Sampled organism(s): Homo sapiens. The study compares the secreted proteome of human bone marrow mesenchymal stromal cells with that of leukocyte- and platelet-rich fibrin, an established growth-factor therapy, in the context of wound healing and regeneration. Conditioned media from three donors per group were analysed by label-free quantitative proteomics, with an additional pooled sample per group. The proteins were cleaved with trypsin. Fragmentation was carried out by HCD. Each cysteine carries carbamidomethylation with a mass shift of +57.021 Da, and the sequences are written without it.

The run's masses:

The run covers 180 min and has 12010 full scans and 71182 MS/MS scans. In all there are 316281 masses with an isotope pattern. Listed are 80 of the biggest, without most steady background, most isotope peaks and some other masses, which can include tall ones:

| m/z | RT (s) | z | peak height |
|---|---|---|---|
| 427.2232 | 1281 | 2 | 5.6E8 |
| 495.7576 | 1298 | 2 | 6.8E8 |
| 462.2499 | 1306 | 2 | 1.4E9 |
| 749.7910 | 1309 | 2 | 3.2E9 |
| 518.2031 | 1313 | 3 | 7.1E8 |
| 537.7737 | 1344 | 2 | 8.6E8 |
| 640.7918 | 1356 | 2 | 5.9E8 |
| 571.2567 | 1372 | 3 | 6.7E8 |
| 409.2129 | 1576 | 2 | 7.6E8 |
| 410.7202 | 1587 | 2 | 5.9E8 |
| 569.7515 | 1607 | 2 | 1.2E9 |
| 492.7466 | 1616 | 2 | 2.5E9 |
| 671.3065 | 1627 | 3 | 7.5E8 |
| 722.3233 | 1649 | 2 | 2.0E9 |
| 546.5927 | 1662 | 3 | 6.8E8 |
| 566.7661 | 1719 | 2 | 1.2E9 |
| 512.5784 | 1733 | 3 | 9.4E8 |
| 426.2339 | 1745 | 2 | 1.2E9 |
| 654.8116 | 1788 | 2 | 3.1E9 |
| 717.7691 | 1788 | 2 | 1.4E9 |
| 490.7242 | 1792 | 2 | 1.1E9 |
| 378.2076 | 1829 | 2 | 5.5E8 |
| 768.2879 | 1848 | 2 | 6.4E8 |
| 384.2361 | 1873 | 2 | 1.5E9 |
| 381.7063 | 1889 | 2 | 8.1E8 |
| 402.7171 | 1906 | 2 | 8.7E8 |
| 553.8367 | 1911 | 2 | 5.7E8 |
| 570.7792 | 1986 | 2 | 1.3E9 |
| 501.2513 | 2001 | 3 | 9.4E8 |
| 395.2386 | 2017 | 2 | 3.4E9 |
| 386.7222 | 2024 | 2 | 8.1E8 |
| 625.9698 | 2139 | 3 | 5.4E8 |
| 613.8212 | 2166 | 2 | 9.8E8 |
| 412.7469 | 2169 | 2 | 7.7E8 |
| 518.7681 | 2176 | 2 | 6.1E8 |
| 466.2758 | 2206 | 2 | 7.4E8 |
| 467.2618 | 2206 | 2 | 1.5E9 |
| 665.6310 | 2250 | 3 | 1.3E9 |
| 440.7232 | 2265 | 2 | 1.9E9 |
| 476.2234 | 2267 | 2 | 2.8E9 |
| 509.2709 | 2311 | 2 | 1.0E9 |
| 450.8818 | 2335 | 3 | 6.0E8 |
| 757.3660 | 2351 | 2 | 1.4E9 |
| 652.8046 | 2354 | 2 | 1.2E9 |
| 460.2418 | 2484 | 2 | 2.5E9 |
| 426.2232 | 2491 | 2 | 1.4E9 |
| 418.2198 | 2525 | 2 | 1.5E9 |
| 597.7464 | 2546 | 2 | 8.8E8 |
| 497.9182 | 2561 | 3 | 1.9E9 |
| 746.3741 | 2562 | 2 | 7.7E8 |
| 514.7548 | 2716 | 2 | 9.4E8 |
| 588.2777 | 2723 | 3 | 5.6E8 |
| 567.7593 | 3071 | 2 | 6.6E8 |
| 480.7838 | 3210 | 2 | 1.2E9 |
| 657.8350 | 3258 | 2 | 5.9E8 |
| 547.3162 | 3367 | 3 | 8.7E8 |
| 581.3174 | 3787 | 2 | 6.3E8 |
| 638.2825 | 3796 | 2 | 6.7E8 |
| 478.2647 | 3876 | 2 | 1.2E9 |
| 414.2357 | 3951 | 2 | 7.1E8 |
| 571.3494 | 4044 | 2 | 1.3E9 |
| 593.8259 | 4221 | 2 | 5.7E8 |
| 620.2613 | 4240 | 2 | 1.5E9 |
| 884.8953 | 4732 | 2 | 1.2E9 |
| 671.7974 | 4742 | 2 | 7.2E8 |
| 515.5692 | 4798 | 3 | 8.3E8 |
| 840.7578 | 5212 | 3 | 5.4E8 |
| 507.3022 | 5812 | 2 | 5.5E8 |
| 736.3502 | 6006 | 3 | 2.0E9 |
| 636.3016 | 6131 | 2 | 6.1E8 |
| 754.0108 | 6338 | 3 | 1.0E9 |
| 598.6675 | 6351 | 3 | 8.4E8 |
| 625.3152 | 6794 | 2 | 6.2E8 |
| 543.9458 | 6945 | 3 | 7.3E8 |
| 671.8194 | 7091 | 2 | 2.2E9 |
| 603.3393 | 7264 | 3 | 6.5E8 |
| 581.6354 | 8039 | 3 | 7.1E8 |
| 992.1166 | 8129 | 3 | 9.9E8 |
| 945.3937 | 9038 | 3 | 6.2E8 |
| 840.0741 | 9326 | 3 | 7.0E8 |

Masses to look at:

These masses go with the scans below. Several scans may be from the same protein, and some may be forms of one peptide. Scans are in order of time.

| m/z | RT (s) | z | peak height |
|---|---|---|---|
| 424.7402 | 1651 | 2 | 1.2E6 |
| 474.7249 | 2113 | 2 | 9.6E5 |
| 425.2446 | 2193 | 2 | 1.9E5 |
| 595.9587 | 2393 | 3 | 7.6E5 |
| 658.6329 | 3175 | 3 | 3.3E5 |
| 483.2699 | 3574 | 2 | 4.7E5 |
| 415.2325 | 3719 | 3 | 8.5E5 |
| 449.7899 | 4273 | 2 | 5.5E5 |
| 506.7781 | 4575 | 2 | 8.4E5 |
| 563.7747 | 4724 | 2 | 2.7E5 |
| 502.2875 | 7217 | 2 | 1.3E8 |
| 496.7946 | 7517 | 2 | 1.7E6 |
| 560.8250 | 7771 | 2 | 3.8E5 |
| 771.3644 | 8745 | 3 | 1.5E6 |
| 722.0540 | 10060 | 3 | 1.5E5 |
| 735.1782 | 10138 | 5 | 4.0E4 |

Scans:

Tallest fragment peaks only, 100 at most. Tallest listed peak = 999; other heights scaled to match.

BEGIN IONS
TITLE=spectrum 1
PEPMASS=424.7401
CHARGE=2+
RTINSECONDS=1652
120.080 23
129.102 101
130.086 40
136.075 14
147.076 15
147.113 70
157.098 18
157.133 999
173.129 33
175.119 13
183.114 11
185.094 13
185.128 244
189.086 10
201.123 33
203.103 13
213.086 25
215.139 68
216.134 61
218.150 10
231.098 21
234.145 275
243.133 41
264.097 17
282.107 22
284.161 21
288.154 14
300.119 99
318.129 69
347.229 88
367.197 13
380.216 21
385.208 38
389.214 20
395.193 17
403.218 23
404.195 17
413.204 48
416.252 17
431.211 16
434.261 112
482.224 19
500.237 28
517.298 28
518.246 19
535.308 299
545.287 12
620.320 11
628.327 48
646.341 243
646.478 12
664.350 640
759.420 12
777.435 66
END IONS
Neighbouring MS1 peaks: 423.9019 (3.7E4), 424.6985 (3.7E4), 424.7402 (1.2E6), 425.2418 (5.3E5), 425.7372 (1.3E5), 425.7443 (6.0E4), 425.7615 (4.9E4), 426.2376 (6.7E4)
Candidate: ALETSLSK, very high
Source protein: Intercellular adhesion molecule 3 (ICAM3, P32942)
Marked peaks: y1-H2O+ 129.102, y1-NH3+ 130.086, y1+ 147.113, a2+ 157.133, SL-CO internal 173.129, SL-H2O internal 183.114, b2+ 185.128, TS internal 189.086, SL internal 201.123, ET-CO internal 203.103, ET-H2O internal 213.086, LE-CO internal 215.139, y2-H2O+ 216.134, ET internal 231.098, y2+ 234.145, LE internal 243.133, SLS internal 288.154, ETS-H2O internal 300.119, ETS internal 318.129, y3+ 347.229, y7-H2O++ 380.216, y4-H2O+ 416.252, LETS internal 431.211, y4+ 434.261, y5-H2O+ 517.298, y5+ 535.308, y6-H2O+ 646.341, y6+ 664.350, y7-H2O+ 759.420, y7+ 777.435

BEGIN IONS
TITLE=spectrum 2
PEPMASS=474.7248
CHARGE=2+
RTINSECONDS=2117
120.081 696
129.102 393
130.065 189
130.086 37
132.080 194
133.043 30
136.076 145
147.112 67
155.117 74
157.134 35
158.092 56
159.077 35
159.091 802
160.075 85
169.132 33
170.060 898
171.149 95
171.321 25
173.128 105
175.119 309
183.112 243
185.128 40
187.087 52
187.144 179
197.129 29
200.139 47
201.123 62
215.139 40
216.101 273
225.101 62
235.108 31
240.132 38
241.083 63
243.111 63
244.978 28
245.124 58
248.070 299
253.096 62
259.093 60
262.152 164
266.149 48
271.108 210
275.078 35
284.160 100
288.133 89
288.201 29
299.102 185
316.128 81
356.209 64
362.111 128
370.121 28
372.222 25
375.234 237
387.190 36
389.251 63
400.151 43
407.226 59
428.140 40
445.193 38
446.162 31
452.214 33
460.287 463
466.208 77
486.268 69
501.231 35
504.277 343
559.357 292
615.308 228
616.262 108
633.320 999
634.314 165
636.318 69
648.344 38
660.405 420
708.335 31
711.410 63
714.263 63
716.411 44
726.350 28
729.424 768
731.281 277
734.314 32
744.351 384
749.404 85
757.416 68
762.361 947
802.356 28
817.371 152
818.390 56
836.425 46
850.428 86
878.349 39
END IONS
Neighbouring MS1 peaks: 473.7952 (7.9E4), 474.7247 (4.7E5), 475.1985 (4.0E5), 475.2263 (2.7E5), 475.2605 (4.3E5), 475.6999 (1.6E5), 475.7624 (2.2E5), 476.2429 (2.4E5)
Candidate: WEEELSR, very high
Source protein: Intercellular adhesion molecule 3 (ICAM3, P32942)
Marked peaks: y1-NH3+ 158.092, imm. W 159.091, y1+ 175.119, y2-NH3+ 245.124, y2+ 262.152, a2+ 288.133, b2+ 316.128, y3+ 375.234, parent-NH3++ 466.208, y4-H2O+ 486.268, y4+ 504.277, y5-H2O+ 615.308, y5+ 633.320, y6-H2O+ 744.351, y6+ 762.361

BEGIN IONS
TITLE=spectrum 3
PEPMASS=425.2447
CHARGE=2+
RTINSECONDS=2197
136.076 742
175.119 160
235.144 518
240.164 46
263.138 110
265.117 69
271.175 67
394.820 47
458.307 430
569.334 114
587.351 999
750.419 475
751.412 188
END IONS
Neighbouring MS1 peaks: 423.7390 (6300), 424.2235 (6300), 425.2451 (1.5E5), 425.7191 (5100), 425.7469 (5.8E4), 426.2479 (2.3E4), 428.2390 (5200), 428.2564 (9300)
Candidate: VYEAVLR, very high
Source protein: Xaa-Pro dipeptidase (PEPD, P12955) (or a close relative)
Marked peaks: imm. Y 136.076, y1+ 175.119, a2+ 235.144, b2+ 263.138, y2-NH3+ 271.175, y4+ 458.307, y5-H2O+ 569.334, y5+ 587.351, y6+ 750.419

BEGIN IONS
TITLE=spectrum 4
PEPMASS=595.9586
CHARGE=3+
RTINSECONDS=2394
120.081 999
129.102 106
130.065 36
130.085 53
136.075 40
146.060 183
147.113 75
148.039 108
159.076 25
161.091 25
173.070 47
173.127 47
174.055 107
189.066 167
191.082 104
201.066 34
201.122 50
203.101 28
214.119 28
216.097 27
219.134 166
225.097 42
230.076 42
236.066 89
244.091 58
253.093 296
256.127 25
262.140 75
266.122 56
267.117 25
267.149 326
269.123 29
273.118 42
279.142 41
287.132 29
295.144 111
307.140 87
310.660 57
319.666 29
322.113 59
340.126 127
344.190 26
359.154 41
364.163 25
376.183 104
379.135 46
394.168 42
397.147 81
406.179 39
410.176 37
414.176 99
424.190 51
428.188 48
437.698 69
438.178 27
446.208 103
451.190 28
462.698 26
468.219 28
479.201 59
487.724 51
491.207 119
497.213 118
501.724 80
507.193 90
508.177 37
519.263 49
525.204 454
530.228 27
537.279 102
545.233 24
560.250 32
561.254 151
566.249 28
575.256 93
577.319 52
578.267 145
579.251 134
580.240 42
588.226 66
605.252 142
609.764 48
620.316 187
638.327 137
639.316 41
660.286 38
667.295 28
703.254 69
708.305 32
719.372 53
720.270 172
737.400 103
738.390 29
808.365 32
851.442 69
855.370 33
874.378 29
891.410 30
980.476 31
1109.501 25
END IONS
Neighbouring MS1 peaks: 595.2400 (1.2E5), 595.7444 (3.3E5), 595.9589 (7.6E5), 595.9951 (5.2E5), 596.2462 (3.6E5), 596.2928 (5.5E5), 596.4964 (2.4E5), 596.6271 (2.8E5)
Candidate: HQGTITVNEEGTQATTV, very high
Source protein: Heparin cofactor 2 (SERPIND1, P05546)
Marked peaks: y2-H2O+ 201.122, y2+ 219.134, b2+ 266.122, b6-H2O++ 310.660, b6++ 319.666, b4-H2O+ 406.179, b4+ 424.190, b5-H2O+ 519.263, b5+ 537.279, b11-NH3++ 575.256, y6+ 620.316, b6+ 638.327, b7-H2O+ 719.372, b7+ 737.400, b8+ 851.442, b9+ 980.476, b10+ 1109.501

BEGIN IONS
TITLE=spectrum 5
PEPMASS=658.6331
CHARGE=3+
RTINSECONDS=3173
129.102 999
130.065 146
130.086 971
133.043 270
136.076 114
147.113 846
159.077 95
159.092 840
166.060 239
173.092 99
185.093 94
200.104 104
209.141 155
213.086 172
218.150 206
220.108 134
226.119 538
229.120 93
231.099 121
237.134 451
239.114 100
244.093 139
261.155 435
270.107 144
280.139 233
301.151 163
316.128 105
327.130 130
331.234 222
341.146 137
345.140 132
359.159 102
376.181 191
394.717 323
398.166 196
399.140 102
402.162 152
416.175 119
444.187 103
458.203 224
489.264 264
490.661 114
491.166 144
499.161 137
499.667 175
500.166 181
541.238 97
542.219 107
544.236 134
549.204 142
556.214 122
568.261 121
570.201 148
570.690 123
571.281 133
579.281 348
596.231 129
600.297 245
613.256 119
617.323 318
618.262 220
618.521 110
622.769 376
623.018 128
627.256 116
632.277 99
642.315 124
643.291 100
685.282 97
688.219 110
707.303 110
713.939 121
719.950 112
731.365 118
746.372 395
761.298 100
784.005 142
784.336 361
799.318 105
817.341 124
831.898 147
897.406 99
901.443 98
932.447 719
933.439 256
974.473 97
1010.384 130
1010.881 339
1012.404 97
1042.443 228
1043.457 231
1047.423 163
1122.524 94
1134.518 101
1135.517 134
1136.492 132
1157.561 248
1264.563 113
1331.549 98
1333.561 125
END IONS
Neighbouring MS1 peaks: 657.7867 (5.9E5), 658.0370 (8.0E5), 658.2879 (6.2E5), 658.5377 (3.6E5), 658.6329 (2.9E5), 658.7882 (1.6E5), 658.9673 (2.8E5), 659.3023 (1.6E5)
Candidate: GGETAQSADPQWEQLN[Deamidated]NK, high or GGETAQSADPQWEQLNN[Deamidated]K, very low
The site of the modification is ambiguous.
Source protein: Heparin cofactor 2 (SERPIND1, P05546)
Marked peaks for the leading candidate: y1-H2O+ 129.102, y1-NH3+ 130.086, y1+ 147.113, imm. W 159.092, b3+ 244.093, y2+ 261.155, TAQ internal 301.151, b4-H2O+ 327.130, DPQ internal 341.146, b4+ 345.140, y3-NH3+ 359.159, y3+ 376.181, b5-H2O+ 398.166, QSAD internal 402.162, b5+ 416.175, QWE internal 444.187, y4+ 489.264, PQWE internal 541.238, b6+ 544.236, y9++ 579.281, y5-NH3+ 600.297, b7-H2O+ 613.256, y5+ 617.323, b8-NH3+ 685.282, y6+ 746.372, b9-H2O+ 799.318, b9+ 817.341, y7+ 932.447, b11+ 1042.443, y9+ 1157.561

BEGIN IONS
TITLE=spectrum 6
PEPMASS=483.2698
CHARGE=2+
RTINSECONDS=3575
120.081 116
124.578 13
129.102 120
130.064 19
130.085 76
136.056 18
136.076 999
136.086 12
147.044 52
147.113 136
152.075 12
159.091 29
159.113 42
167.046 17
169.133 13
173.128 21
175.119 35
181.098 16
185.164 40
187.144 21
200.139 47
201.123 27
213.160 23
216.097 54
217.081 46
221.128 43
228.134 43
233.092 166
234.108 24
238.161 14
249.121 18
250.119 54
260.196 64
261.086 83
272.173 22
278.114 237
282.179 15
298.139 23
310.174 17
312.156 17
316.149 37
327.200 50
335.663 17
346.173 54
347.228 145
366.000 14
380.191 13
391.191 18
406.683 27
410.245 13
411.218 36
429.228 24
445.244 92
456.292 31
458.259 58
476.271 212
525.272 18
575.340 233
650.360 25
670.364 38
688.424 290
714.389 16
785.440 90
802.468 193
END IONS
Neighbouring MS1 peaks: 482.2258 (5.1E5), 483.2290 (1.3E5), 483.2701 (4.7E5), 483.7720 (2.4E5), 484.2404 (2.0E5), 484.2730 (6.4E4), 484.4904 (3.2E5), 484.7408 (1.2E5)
Candidate: YNLVESLK, very high
Source protein: Heparin cofactor 2 (SERPIND1, P05546)
Marked peaks: y1-H2O+ 129.102, y1-NH3+ 130.085, imm. Y 136.076, y1+ 147.113, SL-CO internal 173.128, LV-CO internal 185.164, NL-CO internal 200.139, SL internal 201.123, LV internal 213.160, ES internal 217.081, NL internal 228.134, a2+ 250.119, y2+ 260.196, b2-NH3+ 261.086, b2+ 278.114, VES-H2O internal 298.139, VES internal 316.149, NLV internal 327.200, y3+ 347.228, y4-H2O+ 458.259, y4+ 476.271, y5+ 575.340, y6+ 688.424, y7-NH3+ 785.440, y7+ 802.468

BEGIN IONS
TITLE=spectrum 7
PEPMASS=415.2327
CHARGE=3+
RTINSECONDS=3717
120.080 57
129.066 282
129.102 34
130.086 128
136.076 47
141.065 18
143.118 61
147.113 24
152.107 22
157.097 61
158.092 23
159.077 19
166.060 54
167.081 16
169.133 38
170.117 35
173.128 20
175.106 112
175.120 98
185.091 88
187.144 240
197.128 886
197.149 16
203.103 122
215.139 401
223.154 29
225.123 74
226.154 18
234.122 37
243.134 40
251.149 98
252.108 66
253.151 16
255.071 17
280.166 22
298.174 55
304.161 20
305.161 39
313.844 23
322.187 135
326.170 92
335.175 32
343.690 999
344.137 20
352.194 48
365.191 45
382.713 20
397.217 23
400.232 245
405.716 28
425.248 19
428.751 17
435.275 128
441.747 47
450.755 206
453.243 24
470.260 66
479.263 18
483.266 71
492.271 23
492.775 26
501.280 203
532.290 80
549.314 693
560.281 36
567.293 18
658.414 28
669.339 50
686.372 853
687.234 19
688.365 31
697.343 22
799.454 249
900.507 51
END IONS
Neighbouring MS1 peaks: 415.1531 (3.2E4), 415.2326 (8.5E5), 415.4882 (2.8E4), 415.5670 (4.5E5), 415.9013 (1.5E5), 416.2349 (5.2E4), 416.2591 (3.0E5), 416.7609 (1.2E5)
Candidate: EITTIHNLFR, very high
Source protein: Heparin cofactor 2 (SERPIND1, P05546)
Marked peaks: imm. F 120.080, y1-NH3+ 158.092, TT-CO internal 175.106, y1+ 175.120, TT-H2O internal 185.091, TT internal 203.103, a2+ 215.139, IH-CO internal 223.154, b2-H2O+ 225.123, b2+ 243.134, IH internal 251.149, HN internal 252.108, y2-NH3+ 305.161, y2+ 322.187, b3-H2O+ 326.170, y5-NH3++ 335.175, y5++ 343.690, IHN internal 365.191, y6++ 400.232, y3+ 435.275, y7-H2O++ 441.747, y7++ 450.755, b8-NH3++ 453.243, y8-H2O++ 492.271, y8-H2O++ isotope 492.775, y8++ 501.280, y4-NH3+ 532.290, y4+ 549.314, y5-NH3+ 669.339, y5+ 686.372, y6+ 799.454, y7+ 900.507

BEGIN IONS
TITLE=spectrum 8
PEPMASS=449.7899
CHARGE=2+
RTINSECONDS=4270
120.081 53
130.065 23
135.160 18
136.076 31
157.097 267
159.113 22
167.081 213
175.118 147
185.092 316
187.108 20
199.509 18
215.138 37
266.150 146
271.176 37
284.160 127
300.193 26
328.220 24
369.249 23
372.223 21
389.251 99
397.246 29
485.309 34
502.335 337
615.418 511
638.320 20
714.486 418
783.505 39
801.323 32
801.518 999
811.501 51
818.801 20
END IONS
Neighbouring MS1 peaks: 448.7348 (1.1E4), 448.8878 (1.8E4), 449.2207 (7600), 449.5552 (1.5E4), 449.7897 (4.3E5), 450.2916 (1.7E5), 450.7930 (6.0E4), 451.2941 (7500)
Candidate: PSVLLTLR, very high
Source protein: Xaa-Pro dipeptidase (PEPD, P12955)
Marked peaks: a2+ 157.097, SV-CO internal 159.113, b2-H2O+ 167.081, y1+ 175.118, b2+ 185.092, SV internal 187.108, LT internal 215.138, b3-H2O+ 266.150, y2-NH3+ 271.176, b3+ 284.160, SVL internal 300.193, a4+ 369.249, y3-NH3+ 372.223, y3+ 389.251, b4+ 397.246, y4-NH3+ 485.309, y4+ 502.335, y5+ 615.418, y6+ 714.486, y7-H2O+ 783.505, y7+ 801.518

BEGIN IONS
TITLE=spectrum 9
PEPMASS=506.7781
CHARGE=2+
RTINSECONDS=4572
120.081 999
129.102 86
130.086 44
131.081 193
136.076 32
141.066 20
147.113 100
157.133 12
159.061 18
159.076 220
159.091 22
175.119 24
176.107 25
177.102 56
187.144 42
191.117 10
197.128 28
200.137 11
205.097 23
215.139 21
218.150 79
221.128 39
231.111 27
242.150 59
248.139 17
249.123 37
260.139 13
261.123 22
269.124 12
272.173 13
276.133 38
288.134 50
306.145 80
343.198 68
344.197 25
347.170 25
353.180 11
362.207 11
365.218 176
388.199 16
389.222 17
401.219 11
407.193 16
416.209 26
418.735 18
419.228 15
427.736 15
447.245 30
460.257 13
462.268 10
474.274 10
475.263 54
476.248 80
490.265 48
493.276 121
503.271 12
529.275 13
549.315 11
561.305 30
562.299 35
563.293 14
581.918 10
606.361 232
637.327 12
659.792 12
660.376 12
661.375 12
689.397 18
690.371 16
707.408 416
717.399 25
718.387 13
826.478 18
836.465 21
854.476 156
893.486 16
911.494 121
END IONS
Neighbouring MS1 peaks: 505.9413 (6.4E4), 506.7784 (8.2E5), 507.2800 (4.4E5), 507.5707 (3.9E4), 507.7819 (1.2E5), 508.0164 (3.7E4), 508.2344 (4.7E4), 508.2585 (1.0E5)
Candidate: TGFTLQFAK, very high
Source protein: Platelet glycoprotein 4 (CD36, P16671)
Marked peaks: imm. F 120.081, y1-H2O+ 129.102, y1-NH3+ 130.086, a2+ 131.081, b2-H2O+ 141.066, y1+ 147.113, b2+ 159.076, GF-CO internal 177.102, TL-CO internal 187.144, TL-H2O internal 197.128, y2-H2O+ 200.137, GF internal 205.097, TL internal 215.139, y2+ 218.150, FT-CO internal 221.128, FT-H2O internal 231.111, LQ internal 242.150, QF-CO internal 248.139, FT internal 249.123, QF internal 276.133, b3-H2O+ 288.134, b3+ 306.145, TLQ internal 343.198, FTL-H2O internal 344.197, QFA internal 347.170, FTL internal 362.207, y3+ 365.218, b4+ 407.193, y7-H2O++ 418.735, y7-NH3++ 419.228, y8-H2O++ 447.245, LQFA internal 460.257, y4-H2O+ 475.263, y4-NH3+ 476.248, FTLQ internal 490.265, y4+ 493.276, y5+ 606.361, y6-H2O+ 689.397, y6+ 707.408, y7-H2O+ 836.465, y7+ 854.476, y8-H2O+ 893.486, y8+ 911.494

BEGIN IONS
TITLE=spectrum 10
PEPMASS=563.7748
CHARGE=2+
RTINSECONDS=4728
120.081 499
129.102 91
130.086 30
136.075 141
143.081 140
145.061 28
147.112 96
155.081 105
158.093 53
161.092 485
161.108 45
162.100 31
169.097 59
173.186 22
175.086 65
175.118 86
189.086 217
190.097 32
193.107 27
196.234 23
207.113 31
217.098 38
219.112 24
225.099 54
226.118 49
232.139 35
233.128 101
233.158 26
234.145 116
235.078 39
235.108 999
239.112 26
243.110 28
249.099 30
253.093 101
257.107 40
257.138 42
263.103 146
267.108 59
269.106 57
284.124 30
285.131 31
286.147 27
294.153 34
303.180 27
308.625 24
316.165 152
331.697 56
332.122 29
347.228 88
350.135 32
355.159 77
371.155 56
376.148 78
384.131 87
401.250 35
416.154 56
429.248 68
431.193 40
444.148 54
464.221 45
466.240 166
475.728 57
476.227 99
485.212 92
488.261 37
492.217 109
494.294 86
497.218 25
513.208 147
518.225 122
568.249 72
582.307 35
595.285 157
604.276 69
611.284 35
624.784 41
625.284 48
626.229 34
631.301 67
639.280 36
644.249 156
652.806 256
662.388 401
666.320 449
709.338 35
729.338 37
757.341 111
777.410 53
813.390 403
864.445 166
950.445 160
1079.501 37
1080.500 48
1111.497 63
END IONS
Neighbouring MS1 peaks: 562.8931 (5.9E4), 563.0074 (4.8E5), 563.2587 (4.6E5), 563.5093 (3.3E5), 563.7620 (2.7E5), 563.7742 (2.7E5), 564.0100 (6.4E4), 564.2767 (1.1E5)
Candidate: DFSDPAFISK, very high
Source protein: Heparin cofactor 2 (SERPIND1, P05546)
Marked peaks: imm. F 120.081, y1-H2O+ 129.102, y1-NH3+ 130.086, y1+ 147.112, y2+ 234.145, a2+ 235.108, b2+ 263.103, DPA internal 284.124, PAF internal 316.165, y6++ 331.697, b3-H2O+ 332.122, y3+ 347.228, b3+ 350.135, SDPA internal 371.155, PAFI internal 429.248, DPAF internal 431.193, y4+ 494.294, y6+ 662.388, y7+ 777.410, y8+ 864.445

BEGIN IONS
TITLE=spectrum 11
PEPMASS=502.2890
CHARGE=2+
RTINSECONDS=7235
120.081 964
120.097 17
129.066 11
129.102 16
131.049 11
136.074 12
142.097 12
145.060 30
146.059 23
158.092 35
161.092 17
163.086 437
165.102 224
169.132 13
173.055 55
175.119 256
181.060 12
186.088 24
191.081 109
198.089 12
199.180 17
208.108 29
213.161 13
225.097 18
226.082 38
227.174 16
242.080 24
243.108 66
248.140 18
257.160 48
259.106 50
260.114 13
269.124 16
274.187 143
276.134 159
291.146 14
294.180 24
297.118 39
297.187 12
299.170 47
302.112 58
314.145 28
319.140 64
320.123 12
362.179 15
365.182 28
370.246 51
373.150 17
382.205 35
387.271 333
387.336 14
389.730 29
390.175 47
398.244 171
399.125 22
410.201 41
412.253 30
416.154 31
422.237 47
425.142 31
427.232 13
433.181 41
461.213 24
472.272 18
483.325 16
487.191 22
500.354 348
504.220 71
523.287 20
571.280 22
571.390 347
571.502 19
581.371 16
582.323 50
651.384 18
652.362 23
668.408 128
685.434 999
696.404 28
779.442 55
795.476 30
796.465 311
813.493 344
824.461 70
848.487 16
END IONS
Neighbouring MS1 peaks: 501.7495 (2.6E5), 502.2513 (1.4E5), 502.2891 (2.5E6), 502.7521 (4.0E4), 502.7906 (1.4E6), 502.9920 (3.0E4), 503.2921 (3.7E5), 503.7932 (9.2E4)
Candidate: unidentified

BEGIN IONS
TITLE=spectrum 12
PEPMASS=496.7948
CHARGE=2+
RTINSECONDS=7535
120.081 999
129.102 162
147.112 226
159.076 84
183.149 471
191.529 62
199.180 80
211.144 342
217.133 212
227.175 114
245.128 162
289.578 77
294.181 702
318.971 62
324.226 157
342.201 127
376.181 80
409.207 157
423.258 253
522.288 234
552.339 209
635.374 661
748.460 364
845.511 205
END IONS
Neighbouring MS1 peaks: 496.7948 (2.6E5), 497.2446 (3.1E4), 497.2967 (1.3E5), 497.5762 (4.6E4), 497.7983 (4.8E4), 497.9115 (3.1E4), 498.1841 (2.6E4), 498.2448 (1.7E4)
Candidate: FPILLDFK, very high
Source protein: Heparin cofactor 2 (SERPIND1, P05546)
Marked peaks: imm. F 120.081, y1-H2O+ 129.102, y1+ 147.112, PI-CO internal 183.149, IL-CO internal 199.180, PI internal 211.144, a2+ 217.133, IL internal 227.175, b2+ 245.128, y2+ 294.181, PIL internal 324.226, LLD internal 342.201, y3+ 409.207, y7++ 423.258, y4+ 522.288, PILLD internal 552.339, y5+ 635.374, y6+ 748.460, y7+ 845.511

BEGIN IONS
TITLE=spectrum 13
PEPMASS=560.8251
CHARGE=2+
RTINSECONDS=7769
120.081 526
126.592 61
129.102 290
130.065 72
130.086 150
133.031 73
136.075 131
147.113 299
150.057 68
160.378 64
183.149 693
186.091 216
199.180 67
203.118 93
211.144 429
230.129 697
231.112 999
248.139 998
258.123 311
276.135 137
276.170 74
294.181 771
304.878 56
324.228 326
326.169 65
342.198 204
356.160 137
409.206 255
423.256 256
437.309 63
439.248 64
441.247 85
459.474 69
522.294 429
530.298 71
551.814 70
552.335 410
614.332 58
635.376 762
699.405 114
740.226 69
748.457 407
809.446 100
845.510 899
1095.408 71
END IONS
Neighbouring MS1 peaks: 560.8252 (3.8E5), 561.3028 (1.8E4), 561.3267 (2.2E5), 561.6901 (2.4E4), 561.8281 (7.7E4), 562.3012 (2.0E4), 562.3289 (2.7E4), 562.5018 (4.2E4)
Against scan 12, the neutral mass is about 128.06 Da heavier. Recurring here: scan 12's y1+, y2+, y3+, y4+, y5+, y6+, y7+ and y7++.
Candidate: QFPILLDFK, very high
Source protein: Heparin cofactor 2 (SERPIND1, P05546)
Marked peaks: imm. F 120.081, y1-H2O+ 129.102, y1-NH3+ 130.086, y1+ 147.113, PI-CO internal 183.149, PI internal 211.144, a2+ 248.139, b2-H2O+ 258.123, b2+ 276.135, y2-H2O+ 276.170, y2+ 294.181, PIL internal 324.228, b3-NH3+ 356.160, y3+ 409.206, y7++ 423.256, PILL internal 437.309, y4+ 522.294, parent-H2O++ 551.814, PILLD internal 552.335, y5+ 635.376, PILLDF internal 699.405, y6+ 748.457, b7-H2O+ 809.446, y7+ 845.510

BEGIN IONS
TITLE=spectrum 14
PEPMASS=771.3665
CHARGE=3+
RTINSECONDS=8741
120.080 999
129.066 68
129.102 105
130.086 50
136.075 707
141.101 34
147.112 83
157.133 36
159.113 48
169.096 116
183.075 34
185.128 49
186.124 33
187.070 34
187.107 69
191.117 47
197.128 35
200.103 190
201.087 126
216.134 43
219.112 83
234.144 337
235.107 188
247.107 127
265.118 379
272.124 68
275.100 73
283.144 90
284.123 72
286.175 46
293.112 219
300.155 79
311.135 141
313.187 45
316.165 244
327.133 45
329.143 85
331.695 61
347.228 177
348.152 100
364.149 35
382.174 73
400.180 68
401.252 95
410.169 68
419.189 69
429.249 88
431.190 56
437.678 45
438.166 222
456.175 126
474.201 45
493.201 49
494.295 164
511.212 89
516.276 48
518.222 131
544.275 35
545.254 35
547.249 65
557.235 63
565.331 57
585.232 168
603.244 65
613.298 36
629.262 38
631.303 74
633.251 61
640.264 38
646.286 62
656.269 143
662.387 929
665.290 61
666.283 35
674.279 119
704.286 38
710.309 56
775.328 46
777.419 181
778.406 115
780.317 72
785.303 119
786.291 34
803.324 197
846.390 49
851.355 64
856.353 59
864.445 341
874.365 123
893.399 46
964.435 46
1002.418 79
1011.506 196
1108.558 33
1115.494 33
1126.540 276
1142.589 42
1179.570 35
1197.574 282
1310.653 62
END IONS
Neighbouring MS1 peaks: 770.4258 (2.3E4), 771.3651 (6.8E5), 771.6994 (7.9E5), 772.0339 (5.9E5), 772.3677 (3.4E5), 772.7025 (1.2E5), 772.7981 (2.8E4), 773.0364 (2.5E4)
Relative to scan 10, the neutral mass is about 1185.54 Da heavier. Shared peaks include that scan's y1+, y2+, y3+, y4+, y6+, y6++, y7+ and y8+.
Candidate: EYYFAEAQIADFSDPAFISK, very high
Source protein: Heparin cofactor 2 (SERPIND1, P05546)
Marked peaks: imm. F 120.080, y1-H2O+ 129.102, y1-NH3+ 130.086, imm. Y 136.075, PA-CO internal 141.101, y1+ 147.112, IA-CO internal 157.133, PA internal 169.096, AE-H2O internal 183.075, IA internal 185.128, AD internal 187.070, FA-CO internal 191.117, AQ internal 200.103, AE internal 201.087, y2-H2O+ 216.134, FA internal 219.112, y2+ 234.144, FS internal 235.107, a2+ 265.118, AEA internal 272.124, b2-H2O+ 275.100, YF-CO internal 283.144, DPA internal 284.123, b2+ 293.112, IAD internal 300.155, YF internal 311.135, AQI internal 313.187, PAF internal 316.165, YY internal 327.133, EAQ internal 329.143, y6++ 331.695, y3+ 347.228, FAE internal 348.152, YFA internal 382.174, AEAQ internal 400.180, FAEA internal 419.189, PAFI internal 429.249, DPAF internal 431.190, b3-H2O+ 438.166, b3+ 456.175, YYF internal 474.201, y4+ 494.295, y5+ 565.331, b4-H2O+ 585.232, b4+ 603.244, a5+ 646.286, b5-H2O+ 656.269, y6+ 662.387, b5+ 674.279, a6+ 775.328, y7+ 777.419, b6-H2O+ 785.303, b6+ 803.324, b7-H2O+ 856.353, y8+ 864.445, b7+ 874.365, b8+ 1002.418, y9+ 1011.506, b9+ 1115.494, y10+ 1126.540, y11-H2O+ 1179.570, y11+ 1197.574, y12+ 1310.653

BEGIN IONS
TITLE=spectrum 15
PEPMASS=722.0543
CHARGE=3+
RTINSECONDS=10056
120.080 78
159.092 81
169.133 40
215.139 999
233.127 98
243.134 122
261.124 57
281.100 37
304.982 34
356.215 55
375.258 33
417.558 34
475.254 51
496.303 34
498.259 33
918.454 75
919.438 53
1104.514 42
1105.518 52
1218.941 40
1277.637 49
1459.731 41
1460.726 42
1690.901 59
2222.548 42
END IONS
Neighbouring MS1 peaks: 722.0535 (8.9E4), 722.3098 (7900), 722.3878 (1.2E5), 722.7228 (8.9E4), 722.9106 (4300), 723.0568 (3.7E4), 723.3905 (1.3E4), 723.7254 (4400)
Candidate: ELLWGYRDPFLSLVPYPV, high
Source protein: Platelet glycoprotein 4 (CD36, P16671)
Marked peaks: imm. F 120.080, imm. W 159.092, y2+ 215.139, PY-CO internal 233.127, b2+ 243.134, PY internal 261.124, b3+ 356.215, y4+ 475.254, b10+ 1277.637, b12-H2O+ 1459.731, b12-NH3+ 1460.726

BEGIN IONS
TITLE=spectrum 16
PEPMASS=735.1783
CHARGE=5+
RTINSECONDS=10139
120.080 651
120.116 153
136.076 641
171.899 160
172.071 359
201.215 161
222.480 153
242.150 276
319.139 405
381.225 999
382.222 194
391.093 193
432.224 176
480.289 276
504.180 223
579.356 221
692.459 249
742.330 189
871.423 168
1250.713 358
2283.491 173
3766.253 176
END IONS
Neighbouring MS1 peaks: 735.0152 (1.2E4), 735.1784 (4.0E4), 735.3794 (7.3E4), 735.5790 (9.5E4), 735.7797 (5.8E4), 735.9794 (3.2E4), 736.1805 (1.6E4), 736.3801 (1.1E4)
Candidate: GNFLAANDQELDCDILQLEYVGGISMLIVVPHK, low
Source protein: Heparin cofactor 2 (SERPIND1, P05546), if the peptide is right
Marked peaks: imm. F 120.080, imm. Y 136.076, b2+ 172.071, LQ internal 242.150, b3+ 319.139, y3+ 381.225, DCD internal 391.093, b4+ 432.224, y4+ 480.289, y5+ 579.356, y12+ 1250.713

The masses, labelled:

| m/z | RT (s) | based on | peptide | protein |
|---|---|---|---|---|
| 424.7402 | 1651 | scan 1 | ALETSLSK | ICAM3 |
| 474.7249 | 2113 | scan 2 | WEEELSR | ICAM3 |
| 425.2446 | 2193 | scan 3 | VYEAVLR | PEPD (or a close relative) |
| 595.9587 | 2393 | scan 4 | HQGTITVNEEGTQATTV | SERPIND1 |
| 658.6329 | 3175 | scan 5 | GGETAQSADPQWEQLN[Deamidated]NK (site uncertain) | SERPIND1 |
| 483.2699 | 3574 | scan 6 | YNLVESLK | SERPIND1 |
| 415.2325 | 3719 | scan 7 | EITTIHNLFR | SERPIND1 |
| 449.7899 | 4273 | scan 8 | PSVLLTLR | PEPD |
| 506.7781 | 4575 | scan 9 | TGFTLQFAK | CD36 |
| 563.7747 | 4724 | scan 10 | DFSDPAFISK | SERPIND1 |
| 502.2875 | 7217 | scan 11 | not assigned | - |
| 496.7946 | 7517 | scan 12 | FPILLDFK | SERPIND1 |
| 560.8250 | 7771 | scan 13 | QFPILLDFK | SERPIND1 |
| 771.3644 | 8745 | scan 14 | EYYFAEAQIADFSDPAFISK | SERPIND1 |
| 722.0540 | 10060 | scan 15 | ELLWGYRDPFLSLVPYPV | CD36 |
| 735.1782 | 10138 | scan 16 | GNFLAANDQELDCDILQLEYVGGISMLIVVPHK (uncertain) | SERPIND1, if the peptide is right |

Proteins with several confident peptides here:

- Scans 1 and 2: 2 peptides of Intercellular adhesion molecule 3 (ICAM3, P32942). These scans cover residues 64-71 and 157-163 of its 547 residues.
- Scans 3 and 8: 2 peptides of Xaa-Pro dipeptidase (PEPD, P12955). These scans cover residues 141-148 and 305-311 of its 493 residues. 1 of the peptides could also come from a close relative.
- Scans 4, 5, 6, 7, 10, 12, 13 and 14: 8 peptides of Heparin cofactor 2 (SERPIND1, P05546). These scans cover residues 31-48, 194-203, 229-237, 242-261, 403-410 and 439-455 of its 499 residues. Scan 16 may belong here too.
- Scans 9 and 15: 2 peptides of Platelet glycoprotein 4 (CD36, P16671). These scans cover residues 177-194 and 377-385 of its 472 residues.